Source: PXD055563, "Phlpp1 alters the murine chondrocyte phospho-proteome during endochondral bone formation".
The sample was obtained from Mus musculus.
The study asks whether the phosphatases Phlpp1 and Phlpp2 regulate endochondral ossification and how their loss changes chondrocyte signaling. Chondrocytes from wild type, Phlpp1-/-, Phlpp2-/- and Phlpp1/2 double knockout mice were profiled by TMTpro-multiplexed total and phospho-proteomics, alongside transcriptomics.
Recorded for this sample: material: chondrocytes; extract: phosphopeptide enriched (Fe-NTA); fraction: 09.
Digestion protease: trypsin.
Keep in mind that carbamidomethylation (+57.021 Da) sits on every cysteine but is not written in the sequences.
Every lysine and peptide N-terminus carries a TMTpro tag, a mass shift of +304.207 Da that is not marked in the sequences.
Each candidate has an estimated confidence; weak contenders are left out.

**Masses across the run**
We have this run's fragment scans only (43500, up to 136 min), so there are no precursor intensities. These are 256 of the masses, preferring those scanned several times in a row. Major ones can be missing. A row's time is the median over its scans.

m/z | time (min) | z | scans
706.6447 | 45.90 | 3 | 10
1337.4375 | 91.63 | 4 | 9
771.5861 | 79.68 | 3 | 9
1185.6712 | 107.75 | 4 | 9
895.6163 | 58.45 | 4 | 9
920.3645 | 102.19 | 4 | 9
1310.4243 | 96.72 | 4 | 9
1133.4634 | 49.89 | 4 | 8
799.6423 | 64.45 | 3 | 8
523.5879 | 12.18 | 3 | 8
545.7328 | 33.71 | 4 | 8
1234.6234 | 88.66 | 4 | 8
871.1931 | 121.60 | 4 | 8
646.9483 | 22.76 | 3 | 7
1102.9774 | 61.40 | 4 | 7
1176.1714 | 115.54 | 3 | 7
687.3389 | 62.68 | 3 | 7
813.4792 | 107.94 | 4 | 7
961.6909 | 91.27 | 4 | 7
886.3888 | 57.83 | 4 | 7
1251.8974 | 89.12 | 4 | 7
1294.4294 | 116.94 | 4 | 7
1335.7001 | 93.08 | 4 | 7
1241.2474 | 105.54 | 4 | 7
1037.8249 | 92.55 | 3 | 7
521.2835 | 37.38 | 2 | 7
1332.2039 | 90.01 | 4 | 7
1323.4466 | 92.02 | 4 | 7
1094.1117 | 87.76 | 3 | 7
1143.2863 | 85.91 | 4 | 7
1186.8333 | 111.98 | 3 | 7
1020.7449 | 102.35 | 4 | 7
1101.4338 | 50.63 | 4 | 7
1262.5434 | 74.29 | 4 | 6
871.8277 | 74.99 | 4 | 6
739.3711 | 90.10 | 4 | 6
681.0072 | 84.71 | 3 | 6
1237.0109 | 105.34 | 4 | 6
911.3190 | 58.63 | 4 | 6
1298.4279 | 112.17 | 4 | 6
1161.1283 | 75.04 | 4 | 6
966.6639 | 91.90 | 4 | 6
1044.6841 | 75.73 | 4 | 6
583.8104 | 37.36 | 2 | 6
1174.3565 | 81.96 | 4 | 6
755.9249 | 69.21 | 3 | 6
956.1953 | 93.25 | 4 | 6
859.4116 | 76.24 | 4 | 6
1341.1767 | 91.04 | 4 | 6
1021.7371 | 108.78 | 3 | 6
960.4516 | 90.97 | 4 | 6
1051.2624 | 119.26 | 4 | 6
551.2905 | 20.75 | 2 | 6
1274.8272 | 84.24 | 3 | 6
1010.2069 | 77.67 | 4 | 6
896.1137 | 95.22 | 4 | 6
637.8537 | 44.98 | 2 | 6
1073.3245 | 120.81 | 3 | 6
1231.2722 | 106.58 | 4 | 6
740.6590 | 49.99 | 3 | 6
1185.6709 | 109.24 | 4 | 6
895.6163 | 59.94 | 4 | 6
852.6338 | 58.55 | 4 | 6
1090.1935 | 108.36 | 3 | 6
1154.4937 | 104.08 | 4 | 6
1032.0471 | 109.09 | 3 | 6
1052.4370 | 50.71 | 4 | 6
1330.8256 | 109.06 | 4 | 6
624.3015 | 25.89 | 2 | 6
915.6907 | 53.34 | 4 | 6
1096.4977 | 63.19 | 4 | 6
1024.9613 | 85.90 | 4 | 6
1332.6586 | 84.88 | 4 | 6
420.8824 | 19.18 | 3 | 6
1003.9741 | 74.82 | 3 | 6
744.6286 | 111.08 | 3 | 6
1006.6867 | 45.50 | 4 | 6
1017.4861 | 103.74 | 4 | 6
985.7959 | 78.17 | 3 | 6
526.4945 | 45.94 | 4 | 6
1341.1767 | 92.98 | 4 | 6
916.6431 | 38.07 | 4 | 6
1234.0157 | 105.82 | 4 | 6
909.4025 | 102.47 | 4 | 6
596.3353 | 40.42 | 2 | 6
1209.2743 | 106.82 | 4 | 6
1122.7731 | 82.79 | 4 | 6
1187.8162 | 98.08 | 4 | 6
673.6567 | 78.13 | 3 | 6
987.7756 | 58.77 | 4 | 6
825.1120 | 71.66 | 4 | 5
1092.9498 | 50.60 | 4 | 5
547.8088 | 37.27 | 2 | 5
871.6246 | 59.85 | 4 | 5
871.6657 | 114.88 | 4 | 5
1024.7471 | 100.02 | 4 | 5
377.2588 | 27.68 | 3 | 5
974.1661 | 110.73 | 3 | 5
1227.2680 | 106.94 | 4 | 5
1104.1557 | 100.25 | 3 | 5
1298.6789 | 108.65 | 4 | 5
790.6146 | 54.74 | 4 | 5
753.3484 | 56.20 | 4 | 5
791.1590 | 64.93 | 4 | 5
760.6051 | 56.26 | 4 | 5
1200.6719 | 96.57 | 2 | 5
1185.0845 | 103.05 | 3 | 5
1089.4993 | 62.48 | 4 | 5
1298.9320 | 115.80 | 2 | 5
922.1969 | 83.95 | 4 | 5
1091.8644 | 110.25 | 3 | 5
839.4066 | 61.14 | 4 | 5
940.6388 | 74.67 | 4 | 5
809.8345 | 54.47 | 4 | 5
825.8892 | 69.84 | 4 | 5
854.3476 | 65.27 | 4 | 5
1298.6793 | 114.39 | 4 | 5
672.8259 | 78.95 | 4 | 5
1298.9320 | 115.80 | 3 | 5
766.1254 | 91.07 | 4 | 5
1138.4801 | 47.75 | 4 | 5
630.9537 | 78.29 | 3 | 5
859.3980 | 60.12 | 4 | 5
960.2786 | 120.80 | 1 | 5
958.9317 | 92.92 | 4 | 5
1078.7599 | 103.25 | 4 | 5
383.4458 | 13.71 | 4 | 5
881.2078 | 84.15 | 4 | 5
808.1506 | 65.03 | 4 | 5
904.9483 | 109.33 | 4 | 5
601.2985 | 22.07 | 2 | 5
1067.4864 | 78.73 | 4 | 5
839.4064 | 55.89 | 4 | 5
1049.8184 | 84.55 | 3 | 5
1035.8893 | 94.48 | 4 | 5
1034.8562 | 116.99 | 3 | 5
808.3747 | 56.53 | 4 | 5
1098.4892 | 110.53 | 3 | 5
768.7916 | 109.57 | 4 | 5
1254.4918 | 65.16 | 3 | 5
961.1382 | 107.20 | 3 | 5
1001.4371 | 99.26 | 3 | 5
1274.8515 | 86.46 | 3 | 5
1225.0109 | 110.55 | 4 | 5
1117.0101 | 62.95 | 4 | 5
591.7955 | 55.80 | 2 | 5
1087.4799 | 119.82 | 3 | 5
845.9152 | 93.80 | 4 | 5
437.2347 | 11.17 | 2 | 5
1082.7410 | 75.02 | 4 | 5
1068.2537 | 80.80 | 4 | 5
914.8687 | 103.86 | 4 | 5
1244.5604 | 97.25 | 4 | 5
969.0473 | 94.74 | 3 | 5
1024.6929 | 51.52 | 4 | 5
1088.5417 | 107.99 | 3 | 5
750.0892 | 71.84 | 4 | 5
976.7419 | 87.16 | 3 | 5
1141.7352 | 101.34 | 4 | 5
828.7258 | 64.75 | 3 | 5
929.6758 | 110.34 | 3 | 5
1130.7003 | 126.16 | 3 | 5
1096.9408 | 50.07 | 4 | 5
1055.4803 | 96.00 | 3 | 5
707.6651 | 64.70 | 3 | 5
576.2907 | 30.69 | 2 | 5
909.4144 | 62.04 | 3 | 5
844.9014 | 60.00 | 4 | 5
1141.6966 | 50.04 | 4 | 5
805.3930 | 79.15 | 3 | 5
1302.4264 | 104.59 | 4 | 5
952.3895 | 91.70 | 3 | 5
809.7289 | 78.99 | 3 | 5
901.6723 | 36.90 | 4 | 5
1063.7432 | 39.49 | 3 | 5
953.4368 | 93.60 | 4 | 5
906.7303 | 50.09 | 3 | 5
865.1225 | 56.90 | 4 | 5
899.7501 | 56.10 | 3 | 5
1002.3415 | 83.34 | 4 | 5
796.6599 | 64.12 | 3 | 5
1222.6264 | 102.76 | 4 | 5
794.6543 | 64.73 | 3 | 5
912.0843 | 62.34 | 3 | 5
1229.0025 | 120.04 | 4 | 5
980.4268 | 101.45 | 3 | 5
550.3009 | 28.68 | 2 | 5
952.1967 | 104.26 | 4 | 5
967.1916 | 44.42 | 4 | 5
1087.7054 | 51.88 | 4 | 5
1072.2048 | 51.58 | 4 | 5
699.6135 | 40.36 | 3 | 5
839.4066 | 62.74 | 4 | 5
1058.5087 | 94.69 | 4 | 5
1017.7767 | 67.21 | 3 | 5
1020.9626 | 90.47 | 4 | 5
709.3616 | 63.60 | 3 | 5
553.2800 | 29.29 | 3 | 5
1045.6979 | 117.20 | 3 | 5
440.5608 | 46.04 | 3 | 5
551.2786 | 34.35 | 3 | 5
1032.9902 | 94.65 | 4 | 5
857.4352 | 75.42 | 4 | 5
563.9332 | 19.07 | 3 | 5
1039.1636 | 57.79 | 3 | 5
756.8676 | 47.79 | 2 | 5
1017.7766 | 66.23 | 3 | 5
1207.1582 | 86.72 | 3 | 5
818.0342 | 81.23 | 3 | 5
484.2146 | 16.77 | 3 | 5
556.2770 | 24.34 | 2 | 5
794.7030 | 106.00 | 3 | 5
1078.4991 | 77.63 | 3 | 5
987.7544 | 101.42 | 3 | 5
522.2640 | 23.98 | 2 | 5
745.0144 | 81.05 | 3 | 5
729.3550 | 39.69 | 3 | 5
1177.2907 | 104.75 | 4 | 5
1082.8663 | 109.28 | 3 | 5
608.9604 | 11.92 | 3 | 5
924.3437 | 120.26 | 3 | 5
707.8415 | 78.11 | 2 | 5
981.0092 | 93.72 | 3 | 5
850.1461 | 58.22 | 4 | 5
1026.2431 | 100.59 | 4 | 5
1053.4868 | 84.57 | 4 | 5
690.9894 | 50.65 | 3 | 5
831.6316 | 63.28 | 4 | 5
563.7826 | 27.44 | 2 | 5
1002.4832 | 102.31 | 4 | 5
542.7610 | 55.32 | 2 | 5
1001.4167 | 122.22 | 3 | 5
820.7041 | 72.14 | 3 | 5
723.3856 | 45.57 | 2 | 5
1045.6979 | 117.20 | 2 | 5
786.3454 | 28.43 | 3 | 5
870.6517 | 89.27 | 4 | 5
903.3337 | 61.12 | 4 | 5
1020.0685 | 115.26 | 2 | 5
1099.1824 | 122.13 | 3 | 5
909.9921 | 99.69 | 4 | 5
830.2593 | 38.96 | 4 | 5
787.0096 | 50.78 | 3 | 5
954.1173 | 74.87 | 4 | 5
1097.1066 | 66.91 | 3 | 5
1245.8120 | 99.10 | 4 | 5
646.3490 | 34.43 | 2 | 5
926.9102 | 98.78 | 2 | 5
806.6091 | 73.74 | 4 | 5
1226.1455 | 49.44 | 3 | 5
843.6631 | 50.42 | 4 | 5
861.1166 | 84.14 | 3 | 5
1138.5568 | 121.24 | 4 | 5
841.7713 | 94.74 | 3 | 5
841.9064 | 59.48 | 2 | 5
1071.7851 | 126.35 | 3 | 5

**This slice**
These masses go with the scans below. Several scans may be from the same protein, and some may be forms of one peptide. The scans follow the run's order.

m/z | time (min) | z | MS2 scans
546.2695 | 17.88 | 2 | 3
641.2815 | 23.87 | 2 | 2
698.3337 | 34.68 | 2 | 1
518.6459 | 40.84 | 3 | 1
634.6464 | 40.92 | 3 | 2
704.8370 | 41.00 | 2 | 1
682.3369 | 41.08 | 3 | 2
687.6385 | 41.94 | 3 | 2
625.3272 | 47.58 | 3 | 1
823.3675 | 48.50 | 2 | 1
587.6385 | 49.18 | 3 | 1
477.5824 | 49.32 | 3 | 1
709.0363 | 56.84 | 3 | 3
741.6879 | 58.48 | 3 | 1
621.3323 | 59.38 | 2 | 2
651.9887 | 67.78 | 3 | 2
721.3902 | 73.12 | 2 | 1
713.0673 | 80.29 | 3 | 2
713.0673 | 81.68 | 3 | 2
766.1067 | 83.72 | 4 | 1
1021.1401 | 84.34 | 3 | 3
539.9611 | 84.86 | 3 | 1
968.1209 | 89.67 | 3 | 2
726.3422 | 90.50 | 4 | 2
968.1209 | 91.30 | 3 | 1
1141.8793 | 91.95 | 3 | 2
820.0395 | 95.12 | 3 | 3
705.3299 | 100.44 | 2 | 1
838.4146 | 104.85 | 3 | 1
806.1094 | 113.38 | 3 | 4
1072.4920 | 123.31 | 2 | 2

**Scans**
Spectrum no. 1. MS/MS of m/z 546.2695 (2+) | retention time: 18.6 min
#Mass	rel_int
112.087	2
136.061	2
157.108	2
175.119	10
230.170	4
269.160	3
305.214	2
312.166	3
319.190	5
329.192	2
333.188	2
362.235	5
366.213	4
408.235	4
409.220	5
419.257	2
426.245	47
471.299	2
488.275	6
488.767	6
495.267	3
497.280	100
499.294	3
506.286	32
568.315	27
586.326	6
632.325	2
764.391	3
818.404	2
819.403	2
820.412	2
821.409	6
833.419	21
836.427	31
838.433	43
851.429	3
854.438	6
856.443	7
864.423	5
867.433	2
Top hit: GHS[Phospho]PPGR
Confidence: 99%
Peak identities: 112.087 is immonium R-NH3; 157.108 is y1-H2O; 175.119 is y1; 305.214 is cleaved tag; 312.166 is y3-NH3; 329.192 is y3; 333.188 is b4-H3PO4++; 362.235 is b1; 408.235 is y4-H2O; 409.220 is y4-NH3; 426.245 is y4; 471.299 is a2; 495.267 is y5-H3PO4; 497.280 is prec-H3PO4++; 499.294 is b2; 568.315 is b3-H3PO4; 632.325 is y6-H3PO4

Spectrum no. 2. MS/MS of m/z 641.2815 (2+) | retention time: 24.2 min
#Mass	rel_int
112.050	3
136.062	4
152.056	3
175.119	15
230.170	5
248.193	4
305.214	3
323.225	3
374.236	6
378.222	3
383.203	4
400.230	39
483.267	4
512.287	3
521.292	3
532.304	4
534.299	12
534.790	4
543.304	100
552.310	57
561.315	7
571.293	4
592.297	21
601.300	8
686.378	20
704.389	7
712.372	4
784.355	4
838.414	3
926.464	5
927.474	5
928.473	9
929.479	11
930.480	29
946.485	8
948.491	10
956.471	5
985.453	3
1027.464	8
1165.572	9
Top hit: S[Phospho]GTAT[Phospho]PQR
Confidence: 99%
Peak identities: 175.119 is y1; 305.214 is cleaved tag; 383.203 is y3-NH3; 400.230 is y3; 483.267 is y4-H3PO4; 532.304 is b3-H3PO4; 592.297 is prec-H3PO4++; 712.372 is y7-H3PO4; 784.355 is b5-H3PO4

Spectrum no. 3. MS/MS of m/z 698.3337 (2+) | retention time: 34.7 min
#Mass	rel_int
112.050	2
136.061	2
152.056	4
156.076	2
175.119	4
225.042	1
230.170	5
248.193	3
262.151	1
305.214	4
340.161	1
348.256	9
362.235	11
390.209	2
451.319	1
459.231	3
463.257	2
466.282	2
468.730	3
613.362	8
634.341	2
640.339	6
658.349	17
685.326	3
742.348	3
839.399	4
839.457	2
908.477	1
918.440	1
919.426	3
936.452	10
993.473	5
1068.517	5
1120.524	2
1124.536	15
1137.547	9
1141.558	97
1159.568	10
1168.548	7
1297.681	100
Top hit: GPPGPES[Phospho]QSR
Confidence: 99%
Peak identities: 175.119 is y1; 262.151 is y2; 305.214 is cleaved tag; 362.235 is b1; 390.209 is y3; 459.231 is y4-H3PO4; 468.730 is y9-H3PO4++; 613.362 is b4; 685.326 is y6-H3PO4; 742.348 is y7-H3PO4; 839.399 is y8-H3PO4; 839.457 is b6; 908.477 is b7-H3PO4; 936.452 is y9-H3PO4

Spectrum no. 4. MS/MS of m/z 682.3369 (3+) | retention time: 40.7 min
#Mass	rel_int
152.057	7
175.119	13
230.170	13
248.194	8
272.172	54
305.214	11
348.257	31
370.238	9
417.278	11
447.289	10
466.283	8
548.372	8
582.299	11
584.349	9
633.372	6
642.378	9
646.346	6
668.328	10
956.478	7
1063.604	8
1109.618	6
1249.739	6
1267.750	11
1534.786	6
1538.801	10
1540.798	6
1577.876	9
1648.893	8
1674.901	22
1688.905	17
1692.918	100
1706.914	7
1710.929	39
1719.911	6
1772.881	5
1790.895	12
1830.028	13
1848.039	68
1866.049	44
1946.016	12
Top hit: SKS[Phospho]ATTTPSGS[Phospho]PR
Confidence: 45%
Could also be: S[Phospho]KSATTTPSGS[Phospho]PR (25%); SKS[Phospho]ATTTPS[Phospho]GSPR (10%); S[Phospho]KSATTTPS[Phospho]GSPR (5%); something else (15%)
Positional isomers that this scan does not fully resolve.
Peak identities (first sequence): 175.119 is y1; 272.172 is y2; 305.214 is cleaved tag; 447.289 is b3-H3PO4++; 582.299 is y6-H3PO4; 956.478 is y10-H3PO4; 1267.750 is b7-H3PO4; 1772.881 is b12-H3PO4

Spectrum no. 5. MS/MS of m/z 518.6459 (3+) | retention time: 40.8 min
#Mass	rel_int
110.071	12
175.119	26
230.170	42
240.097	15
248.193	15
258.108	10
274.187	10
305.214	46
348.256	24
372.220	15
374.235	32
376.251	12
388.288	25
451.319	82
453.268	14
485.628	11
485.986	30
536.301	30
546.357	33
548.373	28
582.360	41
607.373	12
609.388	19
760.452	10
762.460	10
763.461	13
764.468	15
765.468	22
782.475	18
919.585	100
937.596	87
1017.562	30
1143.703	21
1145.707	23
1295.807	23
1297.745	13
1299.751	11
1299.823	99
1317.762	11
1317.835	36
Top hit: unassigned

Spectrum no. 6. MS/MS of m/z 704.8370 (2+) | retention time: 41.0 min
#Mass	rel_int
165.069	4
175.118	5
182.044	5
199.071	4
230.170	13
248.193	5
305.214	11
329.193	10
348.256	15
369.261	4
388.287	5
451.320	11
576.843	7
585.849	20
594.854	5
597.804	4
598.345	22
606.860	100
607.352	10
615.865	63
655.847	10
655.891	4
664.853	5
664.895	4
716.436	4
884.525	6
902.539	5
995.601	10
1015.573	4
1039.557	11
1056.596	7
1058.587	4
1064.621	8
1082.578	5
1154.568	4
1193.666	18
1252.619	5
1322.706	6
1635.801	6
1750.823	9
Top hit: no confident match

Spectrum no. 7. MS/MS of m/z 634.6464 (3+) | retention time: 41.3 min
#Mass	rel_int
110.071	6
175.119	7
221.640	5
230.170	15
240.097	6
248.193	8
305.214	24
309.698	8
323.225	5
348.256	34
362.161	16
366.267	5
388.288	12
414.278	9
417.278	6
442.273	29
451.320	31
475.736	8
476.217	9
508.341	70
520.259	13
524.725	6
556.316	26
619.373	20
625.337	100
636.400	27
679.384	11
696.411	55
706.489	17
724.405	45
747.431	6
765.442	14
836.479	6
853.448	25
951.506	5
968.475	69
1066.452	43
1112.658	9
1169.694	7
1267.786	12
Top hit: HNS[Phospho]VEDAEQGK
Confidence: 99%
Peak identities: 110.071 is immonium H; 221.640 is b1++; 305.214 is cleaved tag; 362.161 is b3++; 414.278 is a1; 442.273 is b1; 451.320 is y1; 476.217 is b5++; 508.341 is y2; 520.259 is b7-H3PO4++; 524.725 is b6-H2O++; 556.316 is b2; 619.373 is y3-NH3; 625.337 is b3-H3PO4; 636.400 is y3; 724.405 is b4-H3PO4; 747.431 is y4-H2O; 765.442 is y4; 836.479 is y5; 853.448 is b5-H3PO4; 951.506 is y6; 968.475 is b6-H3PO4; 1066.452 is b6

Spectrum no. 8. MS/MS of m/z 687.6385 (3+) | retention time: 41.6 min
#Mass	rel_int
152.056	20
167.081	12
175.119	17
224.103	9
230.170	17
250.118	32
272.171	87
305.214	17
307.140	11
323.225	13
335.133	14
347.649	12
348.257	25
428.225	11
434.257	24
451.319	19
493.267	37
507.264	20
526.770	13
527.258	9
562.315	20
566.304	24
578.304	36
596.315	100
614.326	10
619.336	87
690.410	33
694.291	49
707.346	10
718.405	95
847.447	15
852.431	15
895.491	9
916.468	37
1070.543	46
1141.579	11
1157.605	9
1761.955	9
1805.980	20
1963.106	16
Top hit: EQGVES[Phospho]PGAQPASS[Phospho]PR
Confidence: 85%
Could also be: EQGVES[Phospho]PGAQPAS[Phospho]SPR (15%)
Positional isomers that this scan does not fully resolve.
Peak identities (first sequence): 175.119 is y1; 272.171 is y2; 305.214 is cleaved tag; 347.649 is y6++; 428.225 is y4-H3PO4; 434.257 is b1; 562.315 is b2; 596.315 is y6-H3PO4; 619.336 is b3; 690.410 is a4; 694.291 is y6; 718.405 is b4; 847.447 is b5; 852.431 is y9-H3PO4; 916.468 is b6-H3PO4; 1070.543 is b8-H3PO4; 1141.579 is b9-H3PO4

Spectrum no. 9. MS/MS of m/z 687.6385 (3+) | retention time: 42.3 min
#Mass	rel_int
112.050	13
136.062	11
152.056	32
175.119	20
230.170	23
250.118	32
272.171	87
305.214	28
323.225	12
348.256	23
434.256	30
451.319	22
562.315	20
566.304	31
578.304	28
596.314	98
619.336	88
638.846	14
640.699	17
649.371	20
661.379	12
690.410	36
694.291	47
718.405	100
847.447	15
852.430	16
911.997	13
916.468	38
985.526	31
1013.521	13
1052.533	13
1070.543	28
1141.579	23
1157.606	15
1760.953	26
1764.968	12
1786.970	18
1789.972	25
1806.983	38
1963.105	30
The same precursor as scan 8. Shared peaks include that scan's b1, b2, b3, b4, b5, y1, y2 and y6.
Top hit: EQGVES[Phospho]PGAQPASS[Phospho]PR
Confidence: 85%
Could also be: EQGVES[Phospho]PGAQPAS[Phospho]SPR (15%)
Positional isomers that this scan does not fully resolve.
Peak identities (first sequence): 175.119 is y1; 272.171 is y2; 305.214 is cleaved tag; 434.256 is b1; 562.315 is b2; 596.314 is y6-H3PO4; 619.336 is b3; 690.410 is a4; 694.291 is y6; 718.405 is b4; 847.447 is b5; 852.430 is y9-H3PO4; 916.468 is b6-H3PO4; 1013.521 is b7-H3PO4; 1070.543 is b8-H3PO4; 1141.579 is b9-H3PO4

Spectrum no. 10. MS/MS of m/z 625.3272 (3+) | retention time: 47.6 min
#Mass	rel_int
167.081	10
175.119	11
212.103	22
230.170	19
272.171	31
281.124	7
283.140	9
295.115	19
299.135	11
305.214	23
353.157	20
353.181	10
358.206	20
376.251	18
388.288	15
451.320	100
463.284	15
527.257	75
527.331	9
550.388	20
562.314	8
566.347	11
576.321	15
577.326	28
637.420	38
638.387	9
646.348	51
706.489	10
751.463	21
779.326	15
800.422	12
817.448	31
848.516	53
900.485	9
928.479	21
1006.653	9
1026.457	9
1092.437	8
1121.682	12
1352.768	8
Top hit: ASNS[Phospho]PGQPNSVK
Confidence: 99%
Peak identities: 212.103 is internal-PN; 281.124 is internal-PNS-H2O; 283.140 is internal-PGQ; 299.135 is internal-PNS; 305.214 is cleaved tag; 376.251 is b1; 451.320 is y1; 463.284 is b2; 550.388 is y2; 577.326 is b3; 637.420 is y3; 646.348 is b4-H3PO4; 751.463 is y4; 800.422 is b6-H3PO4; 848.516 is y5; 928.479 is b7-H3PO4; 1026.457 is b7

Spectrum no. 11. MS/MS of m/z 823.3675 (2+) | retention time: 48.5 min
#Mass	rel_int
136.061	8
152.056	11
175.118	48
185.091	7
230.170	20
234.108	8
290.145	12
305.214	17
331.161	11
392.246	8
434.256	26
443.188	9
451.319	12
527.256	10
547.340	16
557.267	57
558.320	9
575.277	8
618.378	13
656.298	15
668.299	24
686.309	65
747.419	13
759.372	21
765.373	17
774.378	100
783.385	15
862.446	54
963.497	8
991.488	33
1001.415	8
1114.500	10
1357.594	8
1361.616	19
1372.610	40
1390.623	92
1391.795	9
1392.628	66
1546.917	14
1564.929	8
Top hit: ELAEDEPS[Phospho]TDR
Confidence: 70%
Could also be: ELAEDEPST[Phospho]DR (30%)
Positional isomers that this scan does not fully resolve.
Peak identities (first sequence): 175.118 is y1; 290.145 is y2; 305.214 is cleaved tag; 434.256 is b1; 547.340 is b2; 557.267 is y5-H3PO4; 618.378 is b3; 686.309 is y6-H3PO4; 747.419 is b4; 774.378 is prec-H3PO4++; 862.446 is b5; 963.497 is a6; 991.488 is b6; 1001.415 is y9-H3PO4; 1114.500 is y10-H3PO4

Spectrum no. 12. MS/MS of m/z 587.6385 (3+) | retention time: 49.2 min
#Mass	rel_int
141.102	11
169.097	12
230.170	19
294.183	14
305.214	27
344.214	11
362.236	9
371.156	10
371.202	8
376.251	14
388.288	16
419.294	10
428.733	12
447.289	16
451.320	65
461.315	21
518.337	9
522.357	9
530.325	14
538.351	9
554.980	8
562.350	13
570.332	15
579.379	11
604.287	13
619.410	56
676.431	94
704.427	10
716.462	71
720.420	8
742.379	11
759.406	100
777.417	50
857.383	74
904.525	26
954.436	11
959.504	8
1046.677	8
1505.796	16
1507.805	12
Top hit: RGS[Phospho]GDPMPQK
Confidence: 99%
Peak identities: 294.183 is b3-H3PO4++; 305.214 is cleaved tag; 428.733 is b6-H3PO4++; 451.320 is y1; 461.315 is b1; 518.337 is b2; 554.980 is prec-H3PO4+++; 562.350 is y2-NH3; 579.379 is y2; 676.431 is y3; 759.406 is b5-H3PO4; 857.383 is b5; 904.525 is y5; 954.436 is b6

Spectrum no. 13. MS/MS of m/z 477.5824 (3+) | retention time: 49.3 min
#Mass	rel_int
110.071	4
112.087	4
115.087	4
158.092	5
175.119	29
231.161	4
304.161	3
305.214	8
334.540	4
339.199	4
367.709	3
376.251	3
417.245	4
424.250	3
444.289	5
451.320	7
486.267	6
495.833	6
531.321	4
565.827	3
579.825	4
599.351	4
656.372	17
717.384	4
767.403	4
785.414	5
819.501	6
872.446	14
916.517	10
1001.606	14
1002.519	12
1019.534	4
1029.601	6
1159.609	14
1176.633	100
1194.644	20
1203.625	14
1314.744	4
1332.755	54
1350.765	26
Top hit: RSEGLS[Phospho]LER
Confidence: 99%
Peak identities: 112.087 is immonium R-NH3; 158.092 is y1-NH3; 175.119 is y1; 231.161 is b1++; 304.161 is y2; 305.214 is cleaved tag; 339.199 is b3++; 367.709 is b4++; 417.245 is y3; 424.250 is b5++; 486.267 is y4-H3PO4; 531.321 is b2-NH3; 579.825 is b8-H3PO4++; 599.351 is y5-H3PO4; 656.372 is y6-H3PO4; 717.384 is b4-NH3; 785.414 is y7-H3PO4; 872.446 is y8-H3PO4; 916.517 is b6-H3PO4; 1029.601 is b7-H3PO4

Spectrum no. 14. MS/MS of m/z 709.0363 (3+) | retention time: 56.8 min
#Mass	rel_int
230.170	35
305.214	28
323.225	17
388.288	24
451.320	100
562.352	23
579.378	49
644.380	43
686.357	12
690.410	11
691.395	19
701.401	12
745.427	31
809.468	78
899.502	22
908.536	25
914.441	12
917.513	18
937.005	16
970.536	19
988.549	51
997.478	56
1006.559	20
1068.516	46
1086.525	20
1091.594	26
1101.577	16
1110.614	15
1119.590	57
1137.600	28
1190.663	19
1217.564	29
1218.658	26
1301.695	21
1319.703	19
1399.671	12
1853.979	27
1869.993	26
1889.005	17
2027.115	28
Top hit: RNS[Phospho]TATAMVTEQK
Confidence: 85%
Could also be: RNST[Phospho]ATAMVTEQK (15%)
Positional isomers that this scan does not fully resolve.
Peak identities (first sequence): 305.214 is cleaved tag; 451.320 is y1; 562.352 is y2-NH3; 579.378 is y2; 644.380 is b3-H3PO4; 690.410 is y3-H2O; 691.395 is y3-NH3; 745.427 is b4-H3PO4; 809.468 is y4; 908.536 is y5; 914.441 is b5; 917.513 is b6-H3PO4; 988.549 is b7-H3PO4; 997.478 is b6-H2O; 1068.516 is b7-H2O; 1086.525 is b7; 1110.614 is y7; 1119.590 is b8-H3PO4; 1217.564 is b8; 1218.658 is b9-H3PO4; 1319.703 is b10-H3PO4; 1399.671 is b10-H2O

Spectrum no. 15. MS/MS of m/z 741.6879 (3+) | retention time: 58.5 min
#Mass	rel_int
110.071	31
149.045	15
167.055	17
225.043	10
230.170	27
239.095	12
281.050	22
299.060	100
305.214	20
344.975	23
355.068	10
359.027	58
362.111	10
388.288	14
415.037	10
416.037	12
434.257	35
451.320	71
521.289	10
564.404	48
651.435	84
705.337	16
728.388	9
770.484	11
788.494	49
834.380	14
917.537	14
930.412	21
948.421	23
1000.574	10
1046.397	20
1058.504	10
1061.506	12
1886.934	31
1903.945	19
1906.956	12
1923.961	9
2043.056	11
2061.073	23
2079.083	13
Top hit: ESS[Phospho]DENLM[Oxidation]EHSLK
Confidence: 98%
Peak identities: 110.071 is immonium H; 305.214 is cleaved tag; 434.257 is b1; 451.320 is y1; 521.289 is b2; 564.404 is y2; 651.435 is y3; 705.337 is b4-H3PO4; 770.484 is y4-H2O; 788.494 is y4; 834.380 is b5-H3PO4; 917.537 is y5; 948.421 is b6-H3PO4; 1000.574 is y6-CH4SO; 1046.397 is b6; 1061.506 is b7-H3PO4

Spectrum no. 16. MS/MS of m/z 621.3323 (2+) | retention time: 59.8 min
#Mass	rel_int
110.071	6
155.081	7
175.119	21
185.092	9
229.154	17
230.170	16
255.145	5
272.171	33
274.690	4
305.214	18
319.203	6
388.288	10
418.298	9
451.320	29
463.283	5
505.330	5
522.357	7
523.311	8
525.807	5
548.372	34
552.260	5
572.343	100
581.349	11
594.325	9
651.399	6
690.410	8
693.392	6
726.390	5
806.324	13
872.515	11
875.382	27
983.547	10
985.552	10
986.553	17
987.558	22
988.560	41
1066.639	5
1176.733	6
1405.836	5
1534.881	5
Top hit: ISGQLS[Phospho]PR
Confidence: 99%
Peak identities: 175.119 is y1; 255.145 is y2-NH3; 272.171 is y2; 305.214 is cleaved tag; 418.298 is b1; 505.330 is b2; 572.343 is prec-H3PO4++; 690.410 is b4; 726.390 is y7-H3PO4; 872.515 is b6-H3PO4

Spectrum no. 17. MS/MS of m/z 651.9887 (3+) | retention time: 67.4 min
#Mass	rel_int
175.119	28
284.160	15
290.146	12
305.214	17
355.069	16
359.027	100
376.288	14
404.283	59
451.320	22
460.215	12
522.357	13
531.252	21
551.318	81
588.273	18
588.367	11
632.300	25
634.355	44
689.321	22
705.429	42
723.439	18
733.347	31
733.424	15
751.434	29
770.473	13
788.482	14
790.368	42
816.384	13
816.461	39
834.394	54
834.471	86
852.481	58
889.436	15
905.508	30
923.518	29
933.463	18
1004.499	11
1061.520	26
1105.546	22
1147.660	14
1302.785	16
Top hit: VM[Oxidation]TVTAVTTTATS[Phospho]DR
Confidence: 80%
Could also be: VM[Oxidation]TVTAVTTTAT[Phospho]SDR (20%)
Positional isomers that this scan does not fully resolve.
Peak identities (first sequence): 175.119 is y1; 290.146 is y2; 305.214 is cleaved tag; 376.288 is a1; 404.283 is b1; 460.215 is y4-H3PO4; 531.252 is y5-H3PO4; 551.318 is b2; 588.367 is b3-CH4SO; 632.300 is y6-H3PO4; 634.355 is b3-H2O; 723.439 is a4; 733.347 is y7-H3PO4; 733.424 is b4-H2O; 751.434 is b4; 788.482 is b5-CH4SO; 834.394 is y8-H3PO4; 834.471 is b5-H2O; 852.481 is b5; 905.508 is b6-H2O; 923.518 is b6; 933.463 is y9-H3PO4; 1004.499 is y10-H3PO4; 1105.546 is y11-H3PO4

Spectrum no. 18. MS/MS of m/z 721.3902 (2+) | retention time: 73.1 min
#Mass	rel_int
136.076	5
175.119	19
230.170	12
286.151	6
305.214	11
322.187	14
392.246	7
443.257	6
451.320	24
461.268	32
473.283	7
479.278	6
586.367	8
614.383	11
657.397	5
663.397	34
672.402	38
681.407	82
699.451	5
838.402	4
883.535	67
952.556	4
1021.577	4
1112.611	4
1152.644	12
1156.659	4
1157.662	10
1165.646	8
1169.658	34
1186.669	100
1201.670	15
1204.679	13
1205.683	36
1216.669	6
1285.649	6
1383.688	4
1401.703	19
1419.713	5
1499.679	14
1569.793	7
Top hit: SS[Phospho]PSILAVQR
Confidence: 98%
Peak identities: 175.119 is y1; 286.151 is y2-NH3; 305.214 is cleaved tag; 392.246 is b1; 461.268 is b2-H3PO4; 473.283 is y4; 586.367 is y5; 672.402 is prec-H3PO4++; 699.451 is y6; 838.402 is b5-H2O; 883.535 is y8; 952.556 is y9-H3PO4

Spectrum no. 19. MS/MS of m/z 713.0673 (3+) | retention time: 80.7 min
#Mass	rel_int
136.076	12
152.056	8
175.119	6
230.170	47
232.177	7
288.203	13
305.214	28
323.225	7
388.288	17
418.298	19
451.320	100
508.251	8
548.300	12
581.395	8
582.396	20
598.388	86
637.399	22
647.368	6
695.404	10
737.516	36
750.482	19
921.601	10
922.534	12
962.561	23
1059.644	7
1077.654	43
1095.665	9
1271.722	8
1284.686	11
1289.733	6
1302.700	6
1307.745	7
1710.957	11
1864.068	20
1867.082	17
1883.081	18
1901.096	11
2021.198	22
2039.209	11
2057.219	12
Top hit: KPSSS[Phospho]PDLWK
Confidence: 80%
Could also be: KPSS[Phospho]SPDLWK (20%)
Positional isomers that this scan does not fully resolve.
Peak identities (first sequence): 305.214 is cleaved tag; 451.320 is y1; 637.399 is y2; 737.516 is b1; 750.482 is y3; 921.601 is b3; 962.561 is y5; 1077.654 is b5-H3PO4; 1289.733 is b7-H3PO4; 1302.700 is y9-H3PO4

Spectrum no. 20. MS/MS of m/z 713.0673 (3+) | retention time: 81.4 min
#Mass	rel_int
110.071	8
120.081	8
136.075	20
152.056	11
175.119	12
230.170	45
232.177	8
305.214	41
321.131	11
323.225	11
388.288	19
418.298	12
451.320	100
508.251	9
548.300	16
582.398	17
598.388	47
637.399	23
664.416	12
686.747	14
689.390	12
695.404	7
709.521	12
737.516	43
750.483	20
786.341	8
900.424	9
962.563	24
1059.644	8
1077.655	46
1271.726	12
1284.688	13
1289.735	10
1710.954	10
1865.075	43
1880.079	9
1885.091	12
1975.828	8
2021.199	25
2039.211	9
Top hit: KPSSS[Phospho]PDLWK
Confidence: 65%
Could also be: KPSS[Phospho]SPDLWK (20%); KPS[Phospho]SSPDLWK (10%)
Positional isomers that this scan does not fully resolve.
Peak identities (first sequence): 305.214 is cleaved tag; 451.320 is y1; 637.399 is y2; 709.521 is a1; 737.516 is b1; 750.483 is y3; 962.563 is y5; 1077.655 is b5-H3PO4; 1289.735 is b7-H3PO4

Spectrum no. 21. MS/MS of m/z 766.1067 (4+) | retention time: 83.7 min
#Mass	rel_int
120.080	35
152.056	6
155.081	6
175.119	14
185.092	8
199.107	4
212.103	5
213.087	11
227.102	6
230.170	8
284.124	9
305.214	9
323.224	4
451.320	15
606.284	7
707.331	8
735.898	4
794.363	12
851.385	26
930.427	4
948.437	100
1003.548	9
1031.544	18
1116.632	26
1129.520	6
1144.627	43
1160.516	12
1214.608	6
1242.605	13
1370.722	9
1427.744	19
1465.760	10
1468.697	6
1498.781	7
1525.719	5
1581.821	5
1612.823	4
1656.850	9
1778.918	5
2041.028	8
Top hit: EDSRGS[Phospho]LIPEGATGFPDPGSTSENTR
Confidence: 55%
Could also be: EDS[Phospho]RGSLIPEGATGFPDPGSTSENTR (45%)
Positional isomers that this scan does not fully resolve.
Peak identities (first sequence): 120.080 is immonium F; 155.081 is internal-PG; 175.119 is y1; 185.092 is internal-PD-CO; 199.107 is internal-PE-CO; 213.087 is internal-PD; 227.102 is internal-PE; 284.124 is internal-PEG; 305.214 is cleaved tag; 606.284 is y5; 707.331 is y6; 794.363 is y7; 851.385 is y8; 930.427 is y9-H2O; 948.437 is y9; 1031.544 is b7-H3PO4; 1129.520 is b7; 1144.627 is b8-H3PO4; 1160.516 is y11; 1214.608 is a8; 1242.605 is b8; 1370.722 is b10-H3PO4; 1427.744 is b11-H3PO4; 1468.697 is b10; 1498.781 is b12-H3PO4; 1525.719 is b11; 1656.850 is b14-H3PO4

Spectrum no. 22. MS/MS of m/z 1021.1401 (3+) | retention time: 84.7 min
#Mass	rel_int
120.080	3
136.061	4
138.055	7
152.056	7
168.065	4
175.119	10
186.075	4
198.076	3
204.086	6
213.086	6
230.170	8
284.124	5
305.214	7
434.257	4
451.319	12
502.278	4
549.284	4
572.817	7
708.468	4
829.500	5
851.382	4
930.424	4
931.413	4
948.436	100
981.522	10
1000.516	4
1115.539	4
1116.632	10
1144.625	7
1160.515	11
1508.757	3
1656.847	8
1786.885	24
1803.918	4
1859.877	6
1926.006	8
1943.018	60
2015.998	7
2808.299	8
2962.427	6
Top hit: EDSRGS[Phospho]LIPEGATGFPDPGSTSENTR
Confidence: 55%
Could also be: EDS[Phospho]RGSLIPEGATGFPDPGSTSENTR (35%)
Positional isomers that this scan does not fully resolve.
Peak identities (first sequence): 120.080 is immonium F; 175.119 is y1; 213.086 is internal-PD; 284.124 is internal-PEG; 305.214 is cleaved tag; 434.257 is b1; 549.284 is b2; 572.817 is b8-H3PO4++; 851.382 is y8; 930.424 is y9-H2O; 931.413 is y9-NH3; 948.436 is y9; 1144.625 is b8-H3PO4; 1160.515 is y11; 1656.847 is b14-H3PO4; 1803.918 is b15-H3PO4; 2015.998 is b17-H3PO4

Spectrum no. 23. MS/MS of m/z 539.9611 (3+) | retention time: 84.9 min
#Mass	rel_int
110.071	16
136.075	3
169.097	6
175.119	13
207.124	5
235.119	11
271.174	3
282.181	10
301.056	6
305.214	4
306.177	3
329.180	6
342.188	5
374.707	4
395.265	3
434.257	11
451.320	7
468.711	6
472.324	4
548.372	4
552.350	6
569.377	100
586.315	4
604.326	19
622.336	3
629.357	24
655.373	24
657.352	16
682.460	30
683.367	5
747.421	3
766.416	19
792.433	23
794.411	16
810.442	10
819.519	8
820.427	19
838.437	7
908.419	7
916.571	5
Top hit: ETS[Phospho]PHLPALIR
Confidence: 85%
Could also be: ET[Phospho]SPHLPALIR (15%)
Positional isomers that this scan does not fully resolve.
Peak identities (first sequence): 110.071 is immonium H; 169.097 is internal-PA; 175.119 is y1; 207.124 is internal-PH-CO; 235.119 is internal-PH; 271.174 is y2-NH3; 282.181 is internal-LPA; 305.214 is cleaved tag; 395.265 is internal-LPAL; 434.257 is b1; 468.711 is b5++; 472.324 is y4; 552.350 is y5-NH3; 569.377 is y5; 604.326 is b3-H3PO4; 682.460 is y6; 819.519 is y7; 838.437 is b5-H3PO4; 916.571 is y8

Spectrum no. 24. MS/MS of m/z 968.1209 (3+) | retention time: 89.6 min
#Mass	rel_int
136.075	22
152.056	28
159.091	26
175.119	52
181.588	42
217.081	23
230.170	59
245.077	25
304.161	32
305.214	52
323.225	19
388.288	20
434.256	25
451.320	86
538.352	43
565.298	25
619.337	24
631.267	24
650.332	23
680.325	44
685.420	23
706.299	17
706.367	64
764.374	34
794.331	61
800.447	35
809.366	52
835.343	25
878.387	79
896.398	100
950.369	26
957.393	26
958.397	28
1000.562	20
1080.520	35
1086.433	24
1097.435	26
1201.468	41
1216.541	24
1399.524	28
Top hit: GQESSS[Phospho]DQEQVDVESIDFSK
Confidence: 45%
Could also be: GQESS[Phospho]SDQEQVDVESIDFSK (40%); something else (15%)
Positional isomers that this scan does not fully resolve.
Peak identities (first sequence): 305.214 is cleaved tag; 451.320 is y1; 538.352 is y2; 619.337 is b3; 685.420 is y3; 706.367 is b4; 800.447 is y4; 1000.562 is y6

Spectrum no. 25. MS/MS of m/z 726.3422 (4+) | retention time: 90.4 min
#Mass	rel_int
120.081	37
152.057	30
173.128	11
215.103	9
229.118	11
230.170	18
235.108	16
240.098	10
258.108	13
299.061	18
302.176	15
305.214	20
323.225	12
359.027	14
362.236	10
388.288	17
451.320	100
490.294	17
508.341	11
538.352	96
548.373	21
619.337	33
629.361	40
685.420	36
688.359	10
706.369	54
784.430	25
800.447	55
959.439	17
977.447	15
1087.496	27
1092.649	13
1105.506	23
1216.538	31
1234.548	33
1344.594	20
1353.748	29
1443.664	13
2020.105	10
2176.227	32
Top hit: GQESSS[Phospho]DQEQVDVESIDFSK
Confidence: 50%
Could also be: GQESS[Phospho]SDQEQVDVESIDFSK (45%)
Positional isomers that this scan does not fully resolve.
Peak identities (first sequence): 120.081 is immonium F; 215.103 is internal-VD; 229.118 is internal-VE; 235.108 is internal-FS; 240.098 is internal-QE-H2O; 258.108 is internal-QE; 305.214 is cleaved tag; 362.236 is b1; 451.320 is y1; 490.294 is b2; 538.352 is y2; 619.337 is b3; 685.420 is y3; 688.359 is b4-H2O; 706.369 is b4; 800.447 is y4; 977.447 is b7-H3PO4; 1105.506 is b8-H3PO4; 1234.548 is b9-H3PO4

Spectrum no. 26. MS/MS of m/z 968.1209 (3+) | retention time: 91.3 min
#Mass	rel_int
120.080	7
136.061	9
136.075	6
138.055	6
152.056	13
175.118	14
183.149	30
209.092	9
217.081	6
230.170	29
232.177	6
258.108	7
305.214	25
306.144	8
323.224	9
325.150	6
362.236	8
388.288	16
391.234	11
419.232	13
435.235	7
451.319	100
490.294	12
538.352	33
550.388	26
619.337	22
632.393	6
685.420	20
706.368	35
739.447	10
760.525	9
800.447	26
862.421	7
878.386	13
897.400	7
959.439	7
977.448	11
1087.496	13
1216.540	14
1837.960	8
Top hit: GQESSS[Phospho]DQEQVDVESIDFSK
Confidence: 40%
Could also be: GQESS[Phospho]SDQEQVDVESIDFSK (40%); GQESSSDQEQVDVES[Phospho]IDFSK (15%)
Positional isomers that this scan does not fully resolve.
Peak identities (first sequence): 120.080 is immonium F; 217.081 is internal-ES; 258.108 is internal-QE; 305.214 is cleaved tag; 362.236 is b1; 451.319 is y1; 490.294 is b2; 538.352 is y2; 619.337 is b3; 685.420 is y3; 706.368 is b4; 800.447 is y4; 862.421 is b6-H3PO4; 977.448 is b7-H3PO4

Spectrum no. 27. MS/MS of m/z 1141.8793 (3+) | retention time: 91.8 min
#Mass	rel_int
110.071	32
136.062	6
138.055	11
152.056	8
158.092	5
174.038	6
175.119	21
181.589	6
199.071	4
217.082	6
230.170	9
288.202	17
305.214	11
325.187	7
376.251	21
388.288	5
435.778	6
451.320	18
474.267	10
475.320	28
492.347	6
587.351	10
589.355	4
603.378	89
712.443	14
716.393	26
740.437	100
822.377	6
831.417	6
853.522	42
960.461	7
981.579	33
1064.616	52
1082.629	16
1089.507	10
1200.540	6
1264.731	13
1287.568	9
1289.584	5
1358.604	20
Top hit: AVQHLQTISNLSENQAS[Phospho]EEEDELGELR
Confidence: 95%
Peak identities: 110.071 is immonium H; 158.092 is y1-NH3; 175.119 is y1; 199.071 is internal-SE-H2O; 217.082 is internal-SE; 288.202 is y2; 305.214 is cleaved tag; 376.251 is b1; 474.267 is y4; 475.320 is b2; 587.351 is y5; 589.355 is b8-H2O++; 603.378 is b3; 712.443 is a4; 716.393 is y6; 740.437 is b4; 831.417 is y7; 853.522 is b5; 960.461 is y8; 981.579 is b6; 1064.616 is b7-H2O; 1082.629 is b7; 1089.507 is y9; 1200.540 is y10-H2O; 1264.731 is b9-H2O; 1287.568 is y11-H3PO4; 1358.604 is y12-H3PO4

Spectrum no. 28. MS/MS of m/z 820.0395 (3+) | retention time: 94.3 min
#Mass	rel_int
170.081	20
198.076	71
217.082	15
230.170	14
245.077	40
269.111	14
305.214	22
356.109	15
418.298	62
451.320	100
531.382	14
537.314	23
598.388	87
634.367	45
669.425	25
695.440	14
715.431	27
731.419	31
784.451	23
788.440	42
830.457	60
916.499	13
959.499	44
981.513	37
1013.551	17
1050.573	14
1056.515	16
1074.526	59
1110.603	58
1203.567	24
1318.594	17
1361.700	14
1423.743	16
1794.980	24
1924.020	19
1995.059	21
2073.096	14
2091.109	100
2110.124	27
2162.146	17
Top hit: ILS[Phospho]DDEDEDEEDAFK
Confidence: 99%
Peak identities: 217.082 is internal-DE-CO; 245.077 is internal-DE; 305.214 is cleaved tag; 418.298 is b1; 451.320 is y1; 531.382 is b2; 598.388 is y2; 669.425 is y3; 715.431 is b4-H3PO4; 784.451 is y4; 830.457 is b5-H3PO4; 959.499 is b6-H3PO4; 1074.526 is b7-H3PO4; 1203.567 is b8-H3PO4; 1318.594 is b9-H3PO4

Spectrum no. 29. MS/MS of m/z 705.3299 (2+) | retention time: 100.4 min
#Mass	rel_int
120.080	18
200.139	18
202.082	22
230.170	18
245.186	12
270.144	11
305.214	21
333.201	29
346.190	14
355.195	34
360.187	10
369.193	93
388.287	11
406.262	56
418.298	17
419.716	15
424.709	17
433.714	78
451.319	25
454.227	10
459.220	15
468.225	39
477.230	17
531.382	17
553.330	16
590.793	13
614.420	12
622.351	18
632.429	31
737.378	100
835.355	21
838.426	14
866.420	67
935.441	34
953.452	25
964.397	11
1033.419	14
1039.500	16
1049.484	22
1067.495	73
Top hit: TFS[Phospho]DESNIL
Confidence: 99%
Peak identities: 120.080 is immonium F; 245.186 is y2; 305.214 is cleaved tag; 406.262 is b1; 553.330 is b2; 622.351 is b3-H3PO4; 737.378 is b4-H3PO4; 835.355 is b4; 866.420 is b5-H3PO4; 953.452 is b6-H3PO4; 964.397 is b5; 1033.419 is b6-H2O; 1067.495 is b7-H3PO4

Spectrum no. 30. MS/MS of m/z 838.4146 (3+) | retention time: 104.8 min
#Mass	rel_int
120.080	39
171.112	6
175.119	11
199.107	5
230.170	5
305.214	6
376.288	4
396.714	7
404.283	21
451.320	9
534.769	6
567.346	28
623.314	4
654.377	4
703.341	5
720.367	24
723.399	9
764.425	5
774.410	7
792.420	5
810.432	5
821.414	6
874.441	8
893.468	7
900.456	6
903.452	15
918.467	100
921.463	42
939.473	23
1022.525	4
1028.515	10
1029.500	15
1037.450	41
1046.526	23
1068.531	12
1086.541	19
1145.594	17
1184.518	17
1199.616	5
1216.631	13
Top hit: VYSS[Phospho]SEFLAVQPTPTFAER
Confidence: 65%
Could also be: VYSSS[Phospho]EFLAVQPTPTFAER (30%)
Positional isomers that this scan does not fully resolve.
Peak identities (first sequence): 120.080 is immonium F; 171.112 is internal-AV; 175.119 is y1; 199.107 is internal-PT; 305.214 is cleaved tag; 376.288 is a1; 404.283 is b1; 567.346 is b2; 623.314 is y5; 654.377 is b3; 703.341 is y6-NH3; 720.367 is y6; 723.399 is b4-H3PO4; 810.432 is b5-H3PO4; 821.414 is y7; 900.456 is y8-H2O; 918.467 is y8; 939.473 is b6-H3PO4; 1028.515 is y9-H2O; 1029.500 is y9-NH3; 1037.450 is b6; 1046.526 is y9; 1086.541 is b7-H3PO4; 1145.594 is y10; 1184.518 is b7; 1199.616 is b8-H3PO4; 1216.631 is y11

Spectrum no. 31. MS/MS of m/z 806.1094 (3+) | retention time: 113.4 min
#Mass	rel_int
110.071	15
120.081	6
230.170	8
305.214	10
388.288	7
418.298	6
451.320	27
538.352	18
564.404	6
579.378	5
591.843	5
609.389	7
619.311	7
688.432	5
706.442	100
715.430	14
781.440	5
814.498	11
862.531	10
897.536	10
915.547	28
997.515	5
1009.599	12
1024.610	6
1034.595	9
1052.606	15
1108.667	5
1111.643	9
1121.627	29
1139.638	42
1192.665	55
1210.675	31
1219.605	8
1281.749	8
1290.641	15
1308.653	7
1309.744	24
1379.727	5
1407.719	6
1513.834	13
Top hit: ILS[Phospho]DVTHSAVFGVPASK
Confidence: 98%
Peak identities: 110.071 is immonium H; 120.081 is immonium F; 305.214 is cleaved tag; 418.298 is b1; 451.320 is y1; 538.352 is y2; 609.389 is y3; 619.311 is b8++; 688.432 is y4-H2O; 706.442 is y4; 715.430 is b4-H3PO4; 814.498 is b5-H3PO4; 862.531 is y6; 915.547 is b6-H3PO4; 1009.599 is y7; 1052.606 is b7-H3PO4; 1108.667 is y8; 1139.638 is b8-H3PO4; 1210.675 is b9-H3PO4; 1219.605 is b8-H2O; 1290.641 is b9-H2O; 1308.653 is b9; 1309.744 is b10-H3PO4; 1379.727 is a10; 1407.719 is b10; 1513.834 is b12-H3PO4

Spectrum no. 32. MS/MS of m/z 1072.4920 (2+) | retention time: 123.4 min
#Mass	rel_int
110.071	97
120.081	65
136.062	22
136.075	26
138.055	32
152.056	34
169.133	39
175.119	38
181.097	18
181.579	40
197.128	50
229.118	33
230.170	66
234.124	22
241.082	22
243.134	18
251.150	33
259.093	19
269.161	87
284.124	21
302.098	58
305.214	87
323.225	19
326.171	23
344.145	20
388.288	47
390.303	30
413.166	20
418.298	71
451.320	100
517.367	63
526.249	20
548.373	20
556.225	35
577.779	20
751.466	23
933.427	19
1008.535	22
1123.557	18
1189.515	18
Top hit: unidentified

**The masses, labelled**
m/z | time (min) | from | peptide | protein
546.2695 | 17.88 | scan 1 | GHS[Phospho]PPGR | Pcnx3
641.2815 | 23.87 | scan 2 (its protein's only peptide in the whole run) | S[Phospho]GTAT[Phospho]PQR | Prkaa1 (rests on one peptide)
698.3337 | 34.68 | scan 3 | GPPGPES[Phospho]QSR | Ncoa5
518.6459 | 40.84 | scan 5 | unassigned | -
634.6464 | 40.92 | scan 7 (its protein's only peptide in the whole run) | HNS[Phospho]VEDAEQGK | Kctd4 (rests on one peptide)
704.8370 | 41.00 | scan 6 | unassigned | -
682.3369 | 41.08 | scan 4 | SKS[Phospho]ATTTPSGS[Phospho]PR (site uncertain) | Aak1
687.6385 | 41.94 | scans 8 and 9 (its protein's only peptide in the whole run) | EQGVES[Phospho]PGAQPASS[Phospho]PR (site uncertain) | Txlna (rests on one peptide)
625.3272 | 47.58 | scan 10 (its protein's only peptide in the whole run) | ASNS[Phospho]PGQPNSVK | Rbm25 (rests on one peptide)
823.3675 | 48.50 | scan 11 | ELAEDEPS[Phospho]TDR (site uncertain) | Hdgfl2
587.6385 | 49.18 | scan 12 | RGS[Phospho]GDPMPQK | Pcnx3
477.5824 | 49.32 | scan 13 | RSEGLS[Phospho]LER | Hdgfl2
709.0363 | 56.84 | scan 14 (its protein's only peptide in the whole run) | RNS[Phospho]TATAMVTEQK (site uncertain) | Garre1 (rests on one peptide)
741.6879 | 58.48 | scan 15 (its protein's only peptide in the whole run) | ESS[Phospho]DENLM[Oxidation]EHSLK | Bmpr2 (rests on one peptide)
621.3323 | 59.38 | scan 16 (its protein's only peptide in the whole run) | ISGQLS[Phospho]PR | Dcaf15 (rests on one peptide)
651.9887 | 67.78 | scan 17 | VM[Oxidation]TVTAVTTTATS[Phospho]DR (site uncertain) | Hdgfl2
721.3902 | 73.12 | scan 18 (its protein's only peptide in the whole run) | SS[Phospho]PSILAVQR | Chd1 (rests on one peptide)
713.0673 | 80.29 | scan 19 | KPSSS[Phospho]PDLWK (site uncertain) | Champ1
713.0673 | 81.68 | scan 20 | KPSSS[Phospho]PDLWK (site uncertain) | Champ1
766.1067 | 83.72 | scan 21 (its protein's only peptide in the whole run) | EDSRGS[Phospho]LIPEGATGFPDPGSTSENTR (site uncertain) | Dock11 (rests on one peptide)
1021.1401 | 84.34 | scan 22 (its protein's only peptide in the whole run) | EDSRGS[Phospho]LIPEGATGFPDPGSTSENTR (site uncertain) | Dock11 (rests on one peptide)
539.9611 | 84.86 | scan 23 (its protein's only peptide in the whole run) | ETS[Phospho]PHLPALIR (site uncertain) | Ski (rests on one peptide)
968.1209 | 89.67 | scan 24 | GQESSS[Phospho]DQEQVDVESIDFSK (site uncertain) | Champ1
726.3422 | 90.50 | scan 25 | GQESSS[Phospho]DQEQVDVESIDFSK (site uncertain) | Champ1
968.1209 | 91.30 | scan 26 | GQESSS[Phospho]DQEQVDVESIDFSK (site uncertain) | Champ1
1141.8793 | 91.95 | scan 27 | AVQHLQTISNLSENQAS[Phospho]EEEDELGELR | Ppp1r1b
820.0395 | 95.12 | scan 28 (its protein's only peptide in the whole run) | ILS[Phospho]DDEDEDEEDAFK | Ercc6l (rests on one peptide)
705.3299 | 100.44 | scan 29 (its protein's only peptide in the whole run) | TFS[Phospho]DESNIL | Atp11c (rests on one peptide)
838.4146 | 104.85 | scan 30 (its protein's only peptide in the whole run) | VYSS[Phospho]SEFLAVQPTPTFAER (site uncertain) | Mast3 (rests on one peptide)
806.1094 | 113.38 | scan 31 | ILS[Phospho]DVTHSAVFGVPASK | Aak1
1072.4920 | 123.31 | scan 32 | unassigned | -

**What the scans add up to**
- Scans 1 and 12: 2 peptides of Pecanex-like protein 3 (Pcnx3, Q8VI59). These scans cover residues 285-294 and 400-406 of its 2028 residues.
- Scans 4 and 31: 2 peptides of AP2 associated kinase 1 (Aak1, A0A571BDM4). These scans cover residues 97-113 and 130-142 of its 237 residues.
- Scans 11, 13 and 17: 3 peptides of Hepatoma-derived growth factor-related protein 2 (Hdgfl2, Q3UMU9). These scans cover residues 125-139, 449-457 and 583-593 of its 669 residues.
- Scans 19, 20, 24, 25 and 26: 2 peptides of Chromosome alignment-maintaining phosphoprotein 1 (Champ1, Q8K327). These scans cover residues 430-439 and 638-657 of its 802 residues.